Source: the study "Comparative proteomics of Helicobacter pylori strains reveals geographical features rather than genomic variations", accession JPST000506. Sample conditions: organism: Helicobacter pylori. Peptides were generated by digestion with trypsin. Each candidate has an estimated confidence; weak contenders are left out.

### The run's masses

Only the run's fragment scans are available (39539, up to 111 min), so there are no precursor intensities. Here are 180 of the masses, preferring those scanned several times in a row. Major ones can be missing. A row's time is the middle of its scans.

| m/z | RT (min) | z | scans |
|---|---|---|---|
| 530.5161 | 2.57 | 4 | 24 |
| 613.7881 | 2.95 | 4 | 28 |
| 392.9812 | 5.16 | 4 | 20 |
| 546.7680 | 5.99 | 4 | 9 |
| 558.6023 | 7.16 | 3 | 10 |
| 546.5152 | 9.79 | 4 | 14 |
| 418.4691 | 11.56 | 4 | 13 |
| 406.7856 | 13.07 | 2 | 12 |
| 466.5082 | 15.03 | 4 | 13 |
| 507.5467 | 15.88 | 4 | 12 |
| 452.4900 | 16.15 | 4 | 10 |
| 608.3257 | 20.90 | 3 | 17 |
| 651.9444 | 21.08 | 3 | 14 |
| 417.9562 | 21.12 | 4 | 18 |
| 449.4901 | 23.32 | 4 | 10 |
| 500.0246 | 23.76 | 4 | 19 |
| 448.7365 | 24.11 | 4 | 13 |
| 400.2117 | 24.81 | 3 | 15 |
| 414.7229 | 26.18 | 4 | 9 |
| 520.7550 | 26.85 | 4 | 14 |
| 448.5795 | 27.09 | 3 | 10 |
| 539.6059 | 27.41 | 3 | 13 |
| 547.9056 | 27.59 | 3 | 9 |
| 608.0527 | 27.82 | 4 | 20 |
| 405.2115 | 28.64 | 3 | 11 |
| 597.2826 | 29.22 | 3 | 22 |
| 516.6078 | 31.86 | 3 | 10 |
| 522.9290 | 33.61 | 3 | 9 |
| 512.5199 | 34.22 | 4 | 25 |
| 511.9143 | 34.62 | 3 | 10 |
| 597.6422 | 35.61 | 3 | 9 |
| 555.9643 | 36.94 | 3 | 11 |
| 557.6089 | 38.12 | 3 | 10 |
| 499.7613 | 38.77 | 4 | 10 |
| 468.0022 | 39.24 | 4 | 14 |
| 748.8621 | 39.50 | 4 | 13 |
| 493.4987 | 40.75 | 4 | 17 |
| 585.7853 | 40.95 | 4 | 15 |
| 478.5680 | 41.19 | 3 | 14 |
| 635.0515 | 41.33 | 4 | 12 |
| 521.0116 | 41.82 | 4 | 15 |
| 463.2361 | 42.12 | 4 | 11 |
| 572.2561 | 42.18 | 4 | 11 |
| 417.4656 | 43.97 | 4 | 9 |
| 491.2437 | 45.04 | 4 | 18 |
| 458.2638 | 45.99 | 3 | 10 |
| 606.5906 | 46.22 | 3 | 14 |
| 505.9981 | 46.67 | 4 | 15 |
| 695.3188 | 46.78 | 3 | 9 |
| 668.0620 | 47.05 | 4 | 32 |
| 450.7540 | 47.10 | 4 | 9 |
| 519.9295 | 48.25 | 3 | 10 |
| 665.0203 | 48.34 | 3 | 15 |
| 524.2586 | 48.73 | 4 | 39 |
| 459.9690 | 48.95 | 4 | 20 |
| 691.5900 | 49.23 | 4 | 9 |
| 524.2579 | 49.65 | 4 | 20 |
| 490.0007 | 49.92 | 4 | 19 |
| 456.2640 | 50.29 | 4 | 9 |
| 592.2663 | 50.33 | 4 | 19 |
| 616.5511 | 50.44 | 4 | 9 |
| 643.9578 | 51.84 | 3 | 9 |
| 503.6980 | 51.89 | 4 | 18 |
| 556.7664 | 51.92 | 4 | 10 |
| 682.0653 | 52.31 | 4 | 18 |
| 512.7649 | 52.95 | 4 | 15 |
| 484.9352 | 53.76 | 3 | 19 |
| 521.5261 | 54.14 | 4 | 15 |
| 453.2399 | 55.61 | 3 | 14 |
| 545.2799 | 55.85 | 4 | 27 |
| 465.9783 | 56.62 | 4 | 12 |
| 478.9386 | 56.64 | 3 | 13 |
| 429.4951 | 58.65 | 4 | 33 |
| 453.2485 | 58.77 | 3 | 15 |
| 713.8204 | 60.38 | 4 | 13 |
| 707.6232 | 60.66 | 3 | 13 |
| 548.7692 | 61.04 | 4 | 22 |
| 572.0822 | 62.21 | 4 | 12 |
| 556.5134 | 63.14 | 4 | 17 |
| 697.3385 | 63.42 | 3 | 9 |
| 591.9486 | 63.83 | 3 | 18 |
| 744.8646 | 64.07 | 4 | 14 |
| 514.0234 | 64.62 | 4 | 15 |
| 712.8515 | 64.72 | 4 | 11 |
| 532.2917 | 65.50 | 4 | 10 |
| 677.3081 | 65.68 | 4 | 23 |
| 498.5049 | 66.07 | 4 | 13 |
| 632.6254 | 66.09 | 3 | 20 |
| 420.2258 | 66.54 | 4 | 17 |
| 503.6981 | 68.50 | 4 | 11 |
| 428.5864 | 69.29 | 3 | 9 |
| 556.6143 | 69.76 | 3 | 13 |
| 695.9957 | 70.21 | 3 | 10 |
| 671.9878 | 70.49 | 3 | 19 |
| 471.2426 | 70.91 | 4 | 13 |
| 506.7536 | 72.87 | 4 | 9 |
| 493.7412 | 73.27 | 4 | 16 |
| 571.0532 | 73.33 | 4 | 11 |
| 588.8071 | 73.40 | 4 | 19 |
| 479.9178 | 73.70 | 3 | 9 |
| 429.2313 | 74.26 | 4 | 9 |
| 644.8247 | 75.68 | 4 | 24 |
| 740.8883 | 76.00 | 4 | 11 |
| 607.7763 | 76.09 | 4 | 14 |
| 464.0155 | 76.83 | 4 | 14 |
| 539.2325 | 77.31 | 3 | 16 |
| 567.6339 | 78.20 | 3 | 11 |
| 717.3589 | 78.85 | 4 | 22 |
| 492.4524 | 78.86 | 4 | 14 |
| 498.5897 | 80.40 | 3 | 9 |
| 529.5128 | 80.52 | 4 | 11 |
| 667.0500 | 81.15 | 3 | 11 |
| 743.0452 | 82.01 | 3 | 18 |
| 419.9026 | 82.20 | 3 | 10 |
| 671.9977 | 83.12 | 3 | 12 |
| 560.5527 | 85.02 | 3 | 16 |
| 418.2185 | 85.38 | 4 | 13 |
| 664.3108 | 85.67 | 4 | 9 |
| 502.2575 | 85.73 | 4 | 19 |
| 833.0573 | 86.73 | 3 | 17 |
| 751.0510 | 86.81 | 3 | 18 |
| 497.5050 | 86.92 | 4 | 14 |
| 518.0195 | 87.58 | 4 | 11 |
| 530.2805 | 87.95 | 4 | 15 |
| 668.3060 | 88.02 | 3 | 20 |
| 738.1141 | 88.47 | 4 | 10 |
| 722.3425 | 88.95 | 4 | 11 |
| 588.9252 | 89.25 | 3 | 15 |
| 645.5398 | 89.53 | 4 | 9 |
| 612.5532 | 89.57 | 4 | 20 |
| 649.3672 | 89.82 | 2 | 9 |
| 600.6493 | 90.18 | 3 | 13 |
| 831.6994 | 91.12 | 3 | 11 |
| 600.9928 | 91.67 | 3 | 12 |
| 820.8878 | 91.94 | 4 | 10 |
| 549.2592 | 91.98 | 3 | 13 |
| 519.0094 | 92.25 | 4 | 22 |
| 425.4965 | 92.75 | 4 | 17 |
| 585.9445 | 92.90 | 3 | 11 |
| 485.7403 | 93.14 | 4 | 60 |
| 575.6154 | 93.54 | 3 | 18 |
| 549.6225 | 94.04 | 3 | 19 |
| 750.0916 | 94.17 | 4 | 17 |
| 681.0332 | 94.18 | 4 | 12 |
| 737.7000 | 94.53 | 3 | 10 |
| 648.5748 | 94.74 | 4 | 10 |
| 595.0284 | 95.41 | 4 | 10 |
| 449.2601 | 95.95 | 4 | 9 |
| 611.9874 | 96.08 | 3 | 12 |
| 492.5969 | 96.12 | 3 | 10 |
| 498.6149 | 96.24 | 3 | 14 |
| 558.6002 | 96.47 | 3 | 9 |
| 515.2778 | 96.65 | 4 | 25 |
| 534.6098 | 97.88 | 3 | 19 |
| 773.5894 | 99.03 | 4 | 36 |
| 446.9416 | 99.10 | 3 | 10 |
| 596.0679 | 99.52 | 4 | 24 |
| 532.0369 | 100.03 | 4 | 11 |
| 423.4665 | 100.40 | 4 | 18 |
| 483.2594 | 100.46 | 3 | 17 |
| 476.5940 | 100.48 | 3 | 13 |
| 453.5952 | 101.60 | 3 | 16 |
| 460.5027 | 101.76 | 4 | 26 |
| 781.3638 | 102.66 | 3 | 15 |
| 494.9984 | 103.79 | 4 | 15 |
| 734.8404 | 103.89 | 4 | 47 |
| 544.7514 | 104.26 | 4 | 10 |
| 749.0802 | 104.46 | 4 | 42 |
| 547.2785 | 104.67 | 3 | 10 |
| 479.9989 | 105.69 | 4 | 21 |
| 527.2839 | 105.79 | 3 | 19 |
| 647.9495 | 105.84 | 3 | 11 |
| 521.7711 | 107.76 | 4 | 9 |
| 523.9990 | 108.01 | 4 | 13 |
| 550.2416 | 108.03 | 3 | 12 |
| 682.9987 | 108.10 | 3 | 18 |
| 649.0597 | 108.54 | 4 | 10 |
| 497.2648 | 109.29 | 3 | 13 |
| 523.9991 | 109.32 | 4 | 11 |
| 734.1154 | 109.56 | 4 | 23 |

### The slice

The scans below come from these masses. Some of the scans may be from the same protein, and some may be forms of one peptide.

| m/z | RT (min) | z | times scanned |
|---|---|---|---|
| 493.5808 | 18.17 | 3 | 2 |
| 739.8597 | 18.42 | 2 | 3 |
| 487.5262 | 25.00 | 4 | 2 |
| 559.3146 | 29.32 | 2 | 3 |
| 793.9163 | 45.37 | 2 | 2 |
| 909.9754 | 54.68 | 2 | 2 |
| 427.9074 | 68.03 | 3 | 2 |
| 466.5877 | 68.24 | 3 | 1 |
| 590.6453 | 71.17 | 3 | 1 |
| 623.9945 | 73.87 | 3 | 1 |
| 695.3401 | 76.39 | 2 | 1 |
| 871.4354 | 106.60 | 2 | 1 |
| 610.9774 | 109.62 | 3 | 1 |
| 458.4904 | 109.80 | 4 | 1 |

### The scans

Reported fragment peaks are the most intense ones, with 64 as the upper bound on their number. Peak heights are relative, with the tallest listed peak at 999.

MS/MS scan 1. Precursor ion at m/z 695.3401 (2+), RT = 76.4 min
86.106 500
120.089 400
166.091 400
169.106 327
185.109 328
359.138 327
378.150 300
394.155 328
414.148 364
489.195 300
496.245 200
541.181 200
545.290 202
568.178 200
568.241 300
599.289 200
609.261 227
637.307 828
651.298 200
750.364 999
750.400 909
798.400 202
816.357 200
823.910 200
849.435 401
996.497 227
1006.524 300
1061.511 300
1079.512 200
Peak assignments: {"y7": 637.31, "y8 +L": 750.40, "y9 +V": 849.44, "y10 +F": 996.50, "b3 +VM[Oxidation]M[Oxidation]": 394.16}
Best hit: VM[Oxidation]M[Oxidation]FVLGGGFGSR [high, 90%]

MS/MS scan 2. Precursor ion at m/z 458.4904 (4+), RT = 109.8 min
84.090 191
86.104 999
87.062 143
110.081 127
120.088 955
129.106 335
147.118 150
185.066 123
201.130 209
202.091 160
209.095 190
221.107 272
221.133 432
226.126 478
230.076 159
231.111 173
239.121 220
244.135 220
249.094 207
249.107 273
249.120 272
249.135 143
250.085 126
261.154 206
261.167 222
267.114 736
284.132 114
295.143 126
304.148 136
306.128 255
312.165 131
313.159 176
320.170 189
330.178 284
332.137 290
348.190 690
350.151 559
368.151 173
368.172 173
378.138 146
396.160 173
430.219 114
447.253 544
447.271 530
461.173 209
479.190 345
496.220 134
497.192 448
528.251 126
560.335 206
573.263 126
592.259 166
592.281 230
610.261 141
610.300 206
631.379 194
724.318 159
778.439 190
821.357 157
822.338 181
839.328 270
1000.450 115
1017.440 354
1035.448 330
Peak assignments: {"y1 +K": 147.12, "y2 +N": 261.15, "y3 +S": 348.19, "y4 +V": 447.25, "y5 +I": 560.34, "y6 +A": 631.38, "y7 +F": 778.44, "b2 +EH": 267.11, "b3 +T": 368.15, "b4 +E": 497.19, "b4^2": 249.11, "b5 +I": 610.30, "b6 +N": 724.32, "b7 +D": 839.33, "y2-NH3": 244.14, "y3-H2O": 330.18, "y4-NH3": 430.22, "b2-H2O": 249.09, "b3-H2O": 350.15, "b4-H2O": 479.19, "b5-H2O": 592.28, "b7-H2O": 821.36, "b7-NH3": 822.34, "b9-H2O": 1035.45, "b10-NH3^2": 592.26, "a2": 239.12, "ND internal": 230.08, "TF-H2O internal": 231.11, "TF internal": 249.12}
Best hit: EHTEINDLTFAIVSNK [very high, 99%]

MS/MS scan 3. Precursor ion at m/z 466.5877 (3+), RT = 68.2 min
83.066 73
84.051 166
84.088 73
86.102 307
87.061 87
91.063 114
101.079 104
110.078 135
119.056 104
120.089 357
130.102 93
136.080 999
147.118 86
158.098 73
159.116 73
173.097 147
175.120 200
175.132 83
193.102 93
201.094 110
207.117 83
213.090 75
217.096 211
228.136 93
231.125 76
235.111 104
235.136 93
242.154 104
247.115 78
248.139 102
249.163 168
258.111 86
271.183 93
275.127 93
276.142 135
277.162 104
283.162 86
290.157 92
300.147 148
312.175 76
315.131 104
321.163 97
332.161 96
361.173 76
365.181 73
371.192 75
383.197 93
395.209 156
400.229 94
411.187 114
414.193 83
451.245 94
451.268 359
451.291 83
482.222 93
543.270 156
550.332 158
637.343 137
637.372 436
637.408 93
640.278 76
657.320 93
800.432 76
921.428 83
Peak assignments: {"y1 +R": 175.12, "y3 +YI": 451.27, "y4 +V": 550.33, "y5 +S": 637.37, "y6 +Y": 800.43, "b2 +VQ": 228.14, "b4 +EG": 414.19, "y1-NH3": 158.10, "y2-NH3": 271.18}
Best hit: VQEGLAYSVYIR [very high, 99%]

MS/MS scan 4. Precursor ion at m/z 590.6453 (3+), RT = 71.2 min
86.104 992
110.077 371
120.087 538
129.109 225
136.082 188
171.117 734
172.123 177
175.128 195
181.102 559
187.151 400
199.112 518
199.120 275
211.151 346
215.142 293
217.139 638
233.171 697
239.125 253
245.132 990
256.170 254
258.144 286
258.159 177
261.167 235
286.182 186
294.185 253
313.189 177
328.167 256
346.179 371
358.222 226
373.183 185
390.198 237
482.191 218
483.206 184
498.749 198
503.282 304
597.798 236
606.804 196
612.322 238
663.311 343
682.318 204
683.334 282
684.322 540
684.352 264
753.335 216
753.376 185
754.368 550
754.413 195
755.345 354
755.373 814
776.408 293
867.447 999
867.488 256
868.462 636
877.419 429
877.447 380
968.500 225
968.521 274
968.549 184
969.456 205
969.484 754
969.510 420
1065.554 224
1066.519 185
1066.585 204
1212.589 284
Peak assignments: {"y3 +NEK": 390.20, "y4 +L": 503.28, "y5 +C[Carbamidomethyl]": 663.31, "y6 +L": 776.41, "y7 +T": 877.45, "y10 +PTH": 1212.59, "y10^2": 606.80, "b2 +TP": 199.11, "b3 +F": 346.18, "y2-H2O": 258.14, "y8-H2O^2": 498.75, "y10-H2O^2": 597.80, "b2-H2O": 181.10, "b3-H2O": 328.17, "a2": 171.12, "a2 iso1": 172.12}
Best hit: TPFIVPTHTLC[Carbamidomethyl]LNEK [very high, 99%]

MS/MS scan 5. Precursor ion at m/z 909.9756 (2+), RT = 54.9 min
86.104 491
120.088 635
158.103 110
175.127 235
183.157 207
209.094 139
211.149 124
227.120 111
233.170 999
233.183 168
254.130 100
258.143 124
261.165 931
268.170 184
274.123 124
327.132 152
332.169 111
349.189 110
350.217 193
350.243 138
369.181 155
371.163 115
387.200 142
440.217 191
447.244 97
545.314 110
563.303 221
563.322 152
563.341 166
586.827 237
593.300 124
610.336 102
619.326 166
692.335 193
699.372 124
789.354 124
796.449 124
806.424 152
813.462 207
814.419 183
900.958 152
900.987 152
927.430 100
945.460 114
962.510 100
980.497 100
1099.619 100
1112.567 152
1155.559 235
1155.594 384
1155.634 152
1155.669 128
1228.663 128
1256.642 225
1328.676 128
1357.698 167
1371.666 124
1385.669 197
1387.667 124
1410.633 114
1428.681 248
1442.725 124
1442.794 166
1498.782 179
Peak assignments: {"y1 +R": 175.13, "y3 +SS": 349.19, "y5 +TI": 563.32, "y6 +E": 692.34, "y7 +N": 806.42, "y8 +R": 962.51, "y10^2 +PL": 586.83, "b2 +FL": 261.17, "b11": 1256.64, "b12 +T": 1357.70, "y3-NH3": 332.17, "y5-H2O": 545.31, "y7-NH3": 789.35, "y8-NH3": 945.46, "y10-NH3": 1155.59, "y12-NH3": 1371.67, "y13-NH3": 1428.68, "b15-NH3^2": 814.42, "a2": 233.17, "a11": 1228.66, "precursor-H2O^2": 900.99, "LGS internal": 258.14, "GSEP internal": 371.16, "PLRNE internal": 610.34}
Best hit: FLLGSEPLRNETISSR [low, 50%]; alternatively FLLGSEPLRNETLSSR [low, 50%]
These differ only by I and L, which have the same mass.

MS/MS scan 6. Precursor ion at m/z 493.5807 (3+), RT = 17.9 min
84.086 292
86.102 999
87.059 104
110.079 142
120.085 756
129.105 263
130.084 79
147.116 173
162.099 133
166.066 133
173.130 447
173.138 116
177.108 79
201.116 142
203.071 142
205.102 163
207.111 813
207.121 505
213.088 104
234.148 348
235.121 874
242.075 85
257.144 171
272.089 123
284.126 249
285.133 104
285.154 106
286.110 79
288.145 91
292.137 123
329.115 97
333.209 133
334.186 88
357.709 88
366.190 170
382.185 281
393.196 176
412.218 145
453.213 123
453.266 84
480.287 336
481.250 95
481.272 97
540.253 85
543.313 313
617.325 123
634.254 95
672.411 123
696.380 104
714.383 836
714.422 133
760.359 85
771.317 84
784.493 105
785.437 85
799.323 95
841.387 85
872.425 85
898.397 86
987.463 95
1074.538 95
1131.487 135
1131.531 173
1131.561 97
Peak assignments: {"y1 +K": 147.12, "y2 +S": 234.15, "y3 +V": 333.21, "y4 +F": 480.29, "y5 +H": 617.33, "y6 +P": 714.38, "y6^2": 357.71, "y7 +A": 785.44, "y9 +DS": 987.46, "y10 +S": 1074.54, "y11 +G": 1131.53, "b2 +IS": 201.12, "y1-H2O": 129.11, "y1-NH3": 130.08, "y6-H2O": 696.38, "a2": 173.13, "PHF internal": 382.19, "PHFV internal": 481.25}
Best hit: ISFGSDSAPHFVSK [very high, 99%]

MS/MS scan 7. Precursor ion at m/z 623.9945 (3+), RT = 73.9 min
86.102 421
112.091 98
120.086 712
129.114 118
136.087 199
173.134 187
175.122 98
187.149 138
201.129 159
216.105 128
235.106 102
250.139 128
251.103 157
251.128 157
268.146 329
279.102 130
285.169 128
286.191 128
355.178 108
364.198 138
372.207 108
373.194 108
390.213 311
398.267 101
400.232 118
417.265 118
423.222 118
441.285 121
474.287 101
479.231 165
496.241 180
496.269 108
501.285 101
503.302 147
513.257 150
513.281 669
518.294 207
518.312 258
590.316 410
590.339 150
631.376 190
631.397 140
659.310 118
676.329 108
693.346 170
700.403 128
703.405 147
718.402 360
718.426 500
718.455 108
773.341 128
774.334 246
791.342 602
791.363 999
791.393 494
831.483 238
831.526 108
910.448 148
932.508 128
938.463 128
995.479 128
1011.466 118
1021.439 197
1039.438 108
Peak assignments: {"y3 +NRK": 417.27, "y4 +T": 518.31, "y5 +L": 631.40, "y6 +S": 718.43, "y7 +L": 831.48, "b2 +QR": 285.17, "b3 +L": 398.27, "b4 +D": 513.28, "b5 +Y": 676.33, "b6 +D": 791.36, "b7 +F": 938.46, "y2-NH3": 286.19, "y3-NH3": 400.23, "y4-NH3": 501.29, "y6-H2O": 700.40, "b2-NH3": 268.15, "b4-NH3": 496.24, "b5-NH3": 659.31, "b6-H2O": 773.34, "b6-NH3": 774.33, "b8-H2O": 1021.44, "a7": 910.45, "TNR internal": 372.21, "imm(R-NH3)": 112.09, "imm(R)": 129.11}
Best hit: QRLDYDFTLSLTNRK [very high, 99%]

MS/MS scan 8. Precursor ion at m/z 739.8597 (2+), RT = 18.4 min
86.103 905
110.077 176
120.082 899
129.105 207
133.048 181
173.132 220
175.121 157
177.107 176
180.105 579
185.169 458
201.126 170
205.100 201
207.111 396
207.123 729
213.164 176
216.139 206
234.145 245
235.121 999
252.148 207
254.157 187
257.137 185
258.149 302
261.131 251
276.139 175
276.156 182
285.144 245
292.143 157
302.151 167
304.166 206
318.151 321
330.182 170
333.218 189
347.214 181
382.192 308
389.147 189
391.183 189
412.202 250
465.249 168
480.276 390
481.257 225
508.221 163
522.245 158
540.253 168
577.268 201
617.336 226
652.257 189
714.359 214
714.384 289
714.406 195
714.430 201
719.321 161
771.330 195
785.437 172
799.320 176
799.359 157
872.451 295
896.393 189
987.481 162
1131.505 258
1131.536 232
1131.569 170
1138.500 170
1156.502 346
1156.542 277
The same neutral mass as scan 6, in a different charge state. Recurring here: that scan's y2, y3, y4, y5, y6, y7, y9 and y11.
Peak assignments: {"y2 +SK": 234.15, "y3 +V": 333.22, "y4 +F": 480.28, "y5 +H": 617.34, "y6 +P": 714.38, "y7 +A": 785.44, "y8 +S": 872.45, "y9 +D": 987.48, "y11 +GS": 1131.54, "b2 +IS": 201.13, "y2-H2O": 216.14, "b3-H2O": 330.18, "a2": 173.13, "PHFV internal": 481.26, "imm(F)": 120.08}
Best hit: ISFGSDSAPHFVSK [very high, 99%]

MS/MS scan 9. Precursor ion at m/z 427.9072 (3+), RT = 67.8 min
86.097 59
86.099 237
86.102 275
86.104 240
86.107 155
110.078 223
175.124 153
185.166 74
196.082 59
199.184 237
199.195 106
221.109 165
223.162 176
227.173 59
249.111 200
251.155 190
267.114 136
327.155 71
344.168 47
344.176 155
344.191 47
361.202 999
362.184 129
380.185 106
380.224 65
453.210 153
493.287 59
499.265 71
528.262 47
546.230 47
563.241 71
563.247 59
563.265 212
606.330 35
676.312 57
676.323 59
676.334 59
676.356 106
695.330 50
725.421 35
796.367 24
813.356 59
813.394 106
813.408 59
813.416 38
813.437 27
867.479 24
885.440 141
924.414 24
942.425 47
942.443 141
Peak assignments: {"y1 +R": 175.12, "y2 +W": 361.20, "y4 +SD": 563.27, "y5 +L": 676.33, "y6 +H": 813.39, "y7 +E": 942.44, "y8^2 +I": 528.26, "b2 +II": 227.17, "y2-NH3": 344.18, "y4-NH3": 546.23, "y6-NH3": 796.37, "y7-H2O": 924.41, "a2": 199.18, "IEH-H2O internal": 362.18, "IEH internal": 380.19, "HLSD internal": 453.21, "imm(L/I)": 86.10}
Best hit: IIIEHLSDWR [very high, 99%]

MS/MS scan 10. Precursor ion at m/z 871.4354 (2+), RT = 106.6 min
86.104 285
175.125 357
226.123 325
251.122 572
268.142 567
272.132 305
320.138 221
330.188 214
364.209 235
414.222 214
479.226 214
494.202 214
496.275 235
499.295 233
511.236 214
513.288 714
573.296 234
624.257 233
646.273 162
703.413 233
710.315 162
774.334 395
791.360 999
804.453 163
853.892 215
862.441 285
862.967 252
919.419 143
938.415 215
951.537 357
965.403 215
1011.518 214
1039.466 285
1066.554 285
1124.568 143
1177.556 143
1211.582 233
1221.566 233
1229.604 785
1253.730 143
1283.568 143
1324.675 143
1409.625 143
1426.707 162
Peak assignments: {"y1 +R": 175.13, "y6": 703.41, "y7 +T": 804.45, "y8 +F": 951.54, "y9 +D": 1066.55, "y10 +Y": 1229.60, "b4": 513.29, "b6 +YD": 791.36, "b7 +F": 938.42, "b8 +T": 1039.47, "y2-NH3": 272.13, "y5-NH3": 573.30, "y10-H2O": 1211.58, "b2-NH3": 268.14, "b6-NH3": 774.33, "b8-H2O^2": 511.24, "b10-H2O": 1221.57, "precursor-H2O^2": 862.44, "precursor-NH3^2": 862.97}
Best hit: QRLDYDFTLSLTNR [high, 90%]

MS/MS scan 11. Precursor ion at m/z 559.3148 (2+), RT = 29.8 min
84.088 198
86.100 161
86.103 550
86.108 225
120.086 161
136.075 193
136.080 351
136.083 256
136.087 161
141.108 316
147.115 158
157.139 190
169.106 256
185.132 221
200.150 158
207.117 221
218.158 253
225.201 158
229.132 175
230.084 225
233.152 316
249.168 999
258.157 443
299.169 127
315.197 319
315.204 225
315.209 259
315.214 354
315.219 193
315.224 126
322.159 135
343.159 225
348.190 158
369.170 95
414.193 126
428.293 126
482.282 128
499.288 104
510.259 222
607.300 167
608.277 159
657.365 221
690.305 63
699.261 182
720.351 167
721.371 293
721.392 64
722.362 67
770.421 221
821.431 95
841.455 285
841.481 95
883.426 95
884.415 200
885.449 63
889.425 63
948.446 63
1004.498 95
Peak assignments: {"y1 +K": 147.12, "y2 +A": 218.16, "y3 +P": 315.20, "y4 +L": 428.29, "y6 +DN": 657.37, "y8 +AL": 841.48, "b3 +IYA": 348.19, "a2": 249.17, "LDN internal": 343.16, "imm(L/I)": 86.10, "imm(Y)": 136.08}
Best hit: IYALDNLPAK [very high, 99%]

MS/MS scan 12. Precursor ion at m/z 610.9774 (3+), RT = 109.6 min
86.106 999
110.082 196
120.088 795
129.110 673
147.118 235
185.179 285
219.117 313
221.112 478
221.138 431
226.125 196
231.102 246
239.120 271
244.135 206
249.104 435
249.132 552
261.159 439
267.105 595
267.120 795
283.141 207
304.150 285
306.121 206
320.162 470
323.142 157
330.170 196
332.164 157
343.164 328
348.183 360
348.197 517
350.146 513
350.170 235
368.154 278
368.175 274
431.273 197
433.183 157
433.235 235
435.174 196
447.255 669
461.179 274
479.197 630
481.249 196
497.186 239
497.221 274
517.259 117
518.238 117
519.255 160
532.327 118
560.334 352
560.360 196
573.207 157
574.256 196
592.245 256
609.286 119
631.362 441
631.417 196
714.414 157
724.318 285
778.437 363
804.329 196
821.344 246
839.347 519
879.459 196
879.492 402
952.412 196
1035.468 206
The same neutral mass as scan 2, in a different charge state and at about the same time. The peaks in common include that scan's b6, b7, y1, y2, y3, y4, y5 and y7.
Peak assignments: {"y1 +K": 147.12, "y2 +N": 261.16, "y3 +S": 348.18, "y4 +V": 447.26, "y5 +I": 560.33, "y6 +A": 631.36, "y7 +F": 778.44, "y8 +T": 879.49, "b2 +EH": 267.11, "b3 +T": 368.15, "b4 +E": 497.19, "b4^2": 249.10, "b6 +IN": 724.32, "b7 +D": 839.35, "b8 +L": 952.41, "y2-NH3": 244.14, "y3-H2O": 330.17, "b3-H2O": 350.15, "b4-H2O": 479.20, "b7-H2O": 821.34, "b9-H2O": 1035.47, "b9-H2O^2": 518.24, "b10-NH3^2": 592.25, "a2": 239.12, "TFA internal": 320.16, "LTFA internal": 433.24}
Best hit: EHTEINDLTFAIVSNK [very high, 99%]

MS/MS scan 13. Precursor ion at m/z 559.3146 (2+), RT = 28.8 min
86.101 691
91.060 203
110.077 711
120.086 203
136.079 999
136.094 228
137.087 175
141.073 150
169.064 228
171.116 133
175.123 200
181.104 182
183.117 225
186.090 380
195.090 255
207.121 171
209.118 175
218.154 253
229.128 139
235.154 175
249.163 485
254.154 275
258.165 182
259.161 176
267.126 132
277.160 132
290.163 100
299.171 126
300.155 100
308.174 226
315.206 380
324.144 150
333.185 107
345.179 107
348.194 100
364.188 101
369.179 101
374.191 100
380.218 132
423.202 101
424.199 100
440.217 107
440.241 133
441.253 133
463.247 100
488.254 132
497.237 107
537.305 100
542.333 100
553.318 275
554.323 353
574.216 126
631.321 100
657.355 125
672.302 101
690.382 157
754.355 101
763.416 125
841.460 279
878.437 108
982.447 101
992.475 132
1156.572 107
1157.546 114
The same precursor as scan 11. The peaks in common include scan 11's b3, y2, y3 and y6.
Peak assignments: {"y2 +AK": 218.15, "y3 +P": 315.21, "y5 +NL": 542.33, "y6 +D": 657.36, "y8 +AL": 841.46, "b2 +IY": 277.16, "b3 +A": 348.19, "a2": 249.16, "ALD internal": 300.16, "DNLP internal": 440.22, "imm(Y)": 136.08}
Best hit: IYALDNLPAK [very high, 99%]
Probable second peptide in the scan: ANIYVC[Carbamidomethyl]GPTVYDDAHLGHAR (4+), giving y1 175.12, b2 186.09, b3 299.17, y4 440.24, y5 553.32, y6 690.38

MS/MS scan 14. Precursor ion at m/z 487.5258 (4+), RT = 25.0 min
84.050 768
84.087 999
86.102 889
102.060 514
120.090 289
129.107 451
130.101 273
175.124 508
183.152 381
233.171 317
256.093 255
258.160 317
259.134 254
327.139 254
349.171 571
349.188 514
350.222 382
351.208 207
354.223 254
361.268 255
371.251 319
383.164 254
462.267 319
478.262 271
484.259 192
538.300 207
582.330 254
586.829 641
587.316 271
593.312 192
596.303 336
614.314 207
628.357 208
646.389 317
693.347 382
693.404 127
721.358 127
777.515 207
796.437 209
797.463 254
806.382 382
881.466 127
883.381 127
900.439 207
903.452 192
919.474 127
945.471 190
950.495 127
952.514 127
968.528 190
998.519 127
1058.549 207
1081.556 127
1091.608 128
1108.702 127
Peak assignments: {"y1 +R": 175.12, "y3 +SS": 349.19, "y4 +I": 462.27, "y7 +NET": 806.38, "y9^2 +LR": 538.30, "y10^2 +P": 586.83, "b6": 646.39, "b11^2": 628.36, "y8-NH3": 945.47, "y9-NH3": 1058.55, "b2-H2O": 258.16, "b2-NH3": 259.13, "b3-H2O": 371.25, "b9-NH3": 968.53, "a3": 361.27}
Best hit: KFLLGSEPLRNETISSR [low, 50%]; alternatively KFLLGSEPLRNETLSSR [low, 50%]
These differ only by I and L, which have the same mass.

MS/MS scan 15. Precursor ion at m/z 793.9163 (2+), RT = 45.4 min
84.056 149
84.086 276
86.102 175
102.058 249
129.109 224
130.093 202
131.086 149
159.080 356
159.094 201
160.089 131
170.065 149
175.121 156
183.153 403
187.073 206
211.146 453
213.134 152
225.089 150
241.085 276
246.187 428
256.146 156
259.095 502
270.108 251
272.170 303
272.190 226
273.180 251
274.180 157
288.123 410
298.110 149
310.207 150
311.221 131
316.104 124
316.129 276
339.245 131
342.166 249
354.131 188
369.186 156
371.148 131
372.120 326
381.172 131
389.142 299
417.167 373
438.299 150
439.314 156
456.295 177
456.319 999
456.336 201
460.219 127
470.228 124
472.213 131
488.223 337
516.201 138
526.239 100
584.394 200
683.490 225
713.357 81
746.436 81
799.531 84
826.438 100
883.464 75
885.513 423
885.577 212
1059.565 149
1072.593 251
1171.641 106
Peak assignments: {"y2 +VK": 246.19, "y4 +PI": 456.32, "y5 +K": 584.39, "y6 +V": 683.49, "y8 +SD": 885.51, "b2 +TG": 159.08, "b3 +E": 288.12, "b4 +E": 417.17, "y1-NH3": 130.09, "y4-NH3": 439.31, "b3-H2O": 270.11, "a2": 131.09, "KPI internal": 339.25, "VWSD internal": 488.22, "imm(E)": 102.06, "imm(W)": 159.09}
Best hit: TGEEVWSDVKPIVK [very high, 99%]

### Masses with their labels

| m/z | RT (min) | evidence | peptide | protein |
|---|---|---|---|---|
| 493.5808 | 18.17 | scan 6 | ISFGSDSAPHFVSK | a variant or close relative of pyrC |
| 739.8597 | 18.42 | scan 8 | ISFGSDSAPHFVSK | a variant or close relative of pyrC |
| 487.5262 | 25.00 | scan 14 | KFLLGSEPLRNETISSR (I or L uncertain) | Insulinase family protein (A0AAE7TSN3) |
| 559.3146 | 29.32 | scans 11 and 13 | IYALDNLPAK | a variant or close relative of pyrC |
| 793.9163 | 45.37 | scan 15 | TGEEVWSDVKPIVK | lpoB |
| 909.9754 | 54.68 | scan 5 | FLLGSEPLRNETISSR (I or L uncertain) | Insulinase family protein (A0AAE7TSN3) |
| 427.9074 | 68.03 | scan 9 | IIIEHLSDWR | pyrC |
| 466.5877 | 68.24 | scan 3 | VQEGLAYSVYIR | Insulinase family protein (A0AAE7TSN3) |
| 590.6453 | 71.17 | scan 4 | TPFIVPTHTLC[Carbamidomethyl]LNEK | pyrC |
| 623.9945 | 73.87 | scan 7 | QRLDYDFTLSLTNRK | lpoB |
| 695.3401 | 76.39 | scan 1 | VM[Oxidation]M[Oxidation]FVLGGGFGSR | Insulinase family protein (A0AAE7TSN3) |
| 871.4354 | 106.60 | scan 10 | QRLDYDFTLSLTNR | lpoB |
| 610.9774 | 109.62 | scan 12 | EHTEINDLTFAIVSNK | a variant or close relative of Insulinase family protein (A0AAE7TSN3) |
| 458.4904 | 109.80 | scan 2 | EHTEINDLTFAIVSNK | a variant or close relative of Insulinase family protein (A0AAE7TSN3) |

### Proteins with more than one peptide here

- Scans 1, 2, 3, 5, 12 and 14: 5 peptides of Insulinase family protein (HG562_03620, A0AAE7TSN3) or of its close relatives.
- Scans 4, 6, 8, 9, 11 and 13: 4 peptides of Dihydroorotase (pyrC, A0AAE7PEG2) or of its close relatives.
- Scans 7, 10 and 15: 3 peptides of Penicillin-binding protein activator LpoB (lpoB, A0AB37UYN0). These scans cover residues 174-202 of its 210 residues.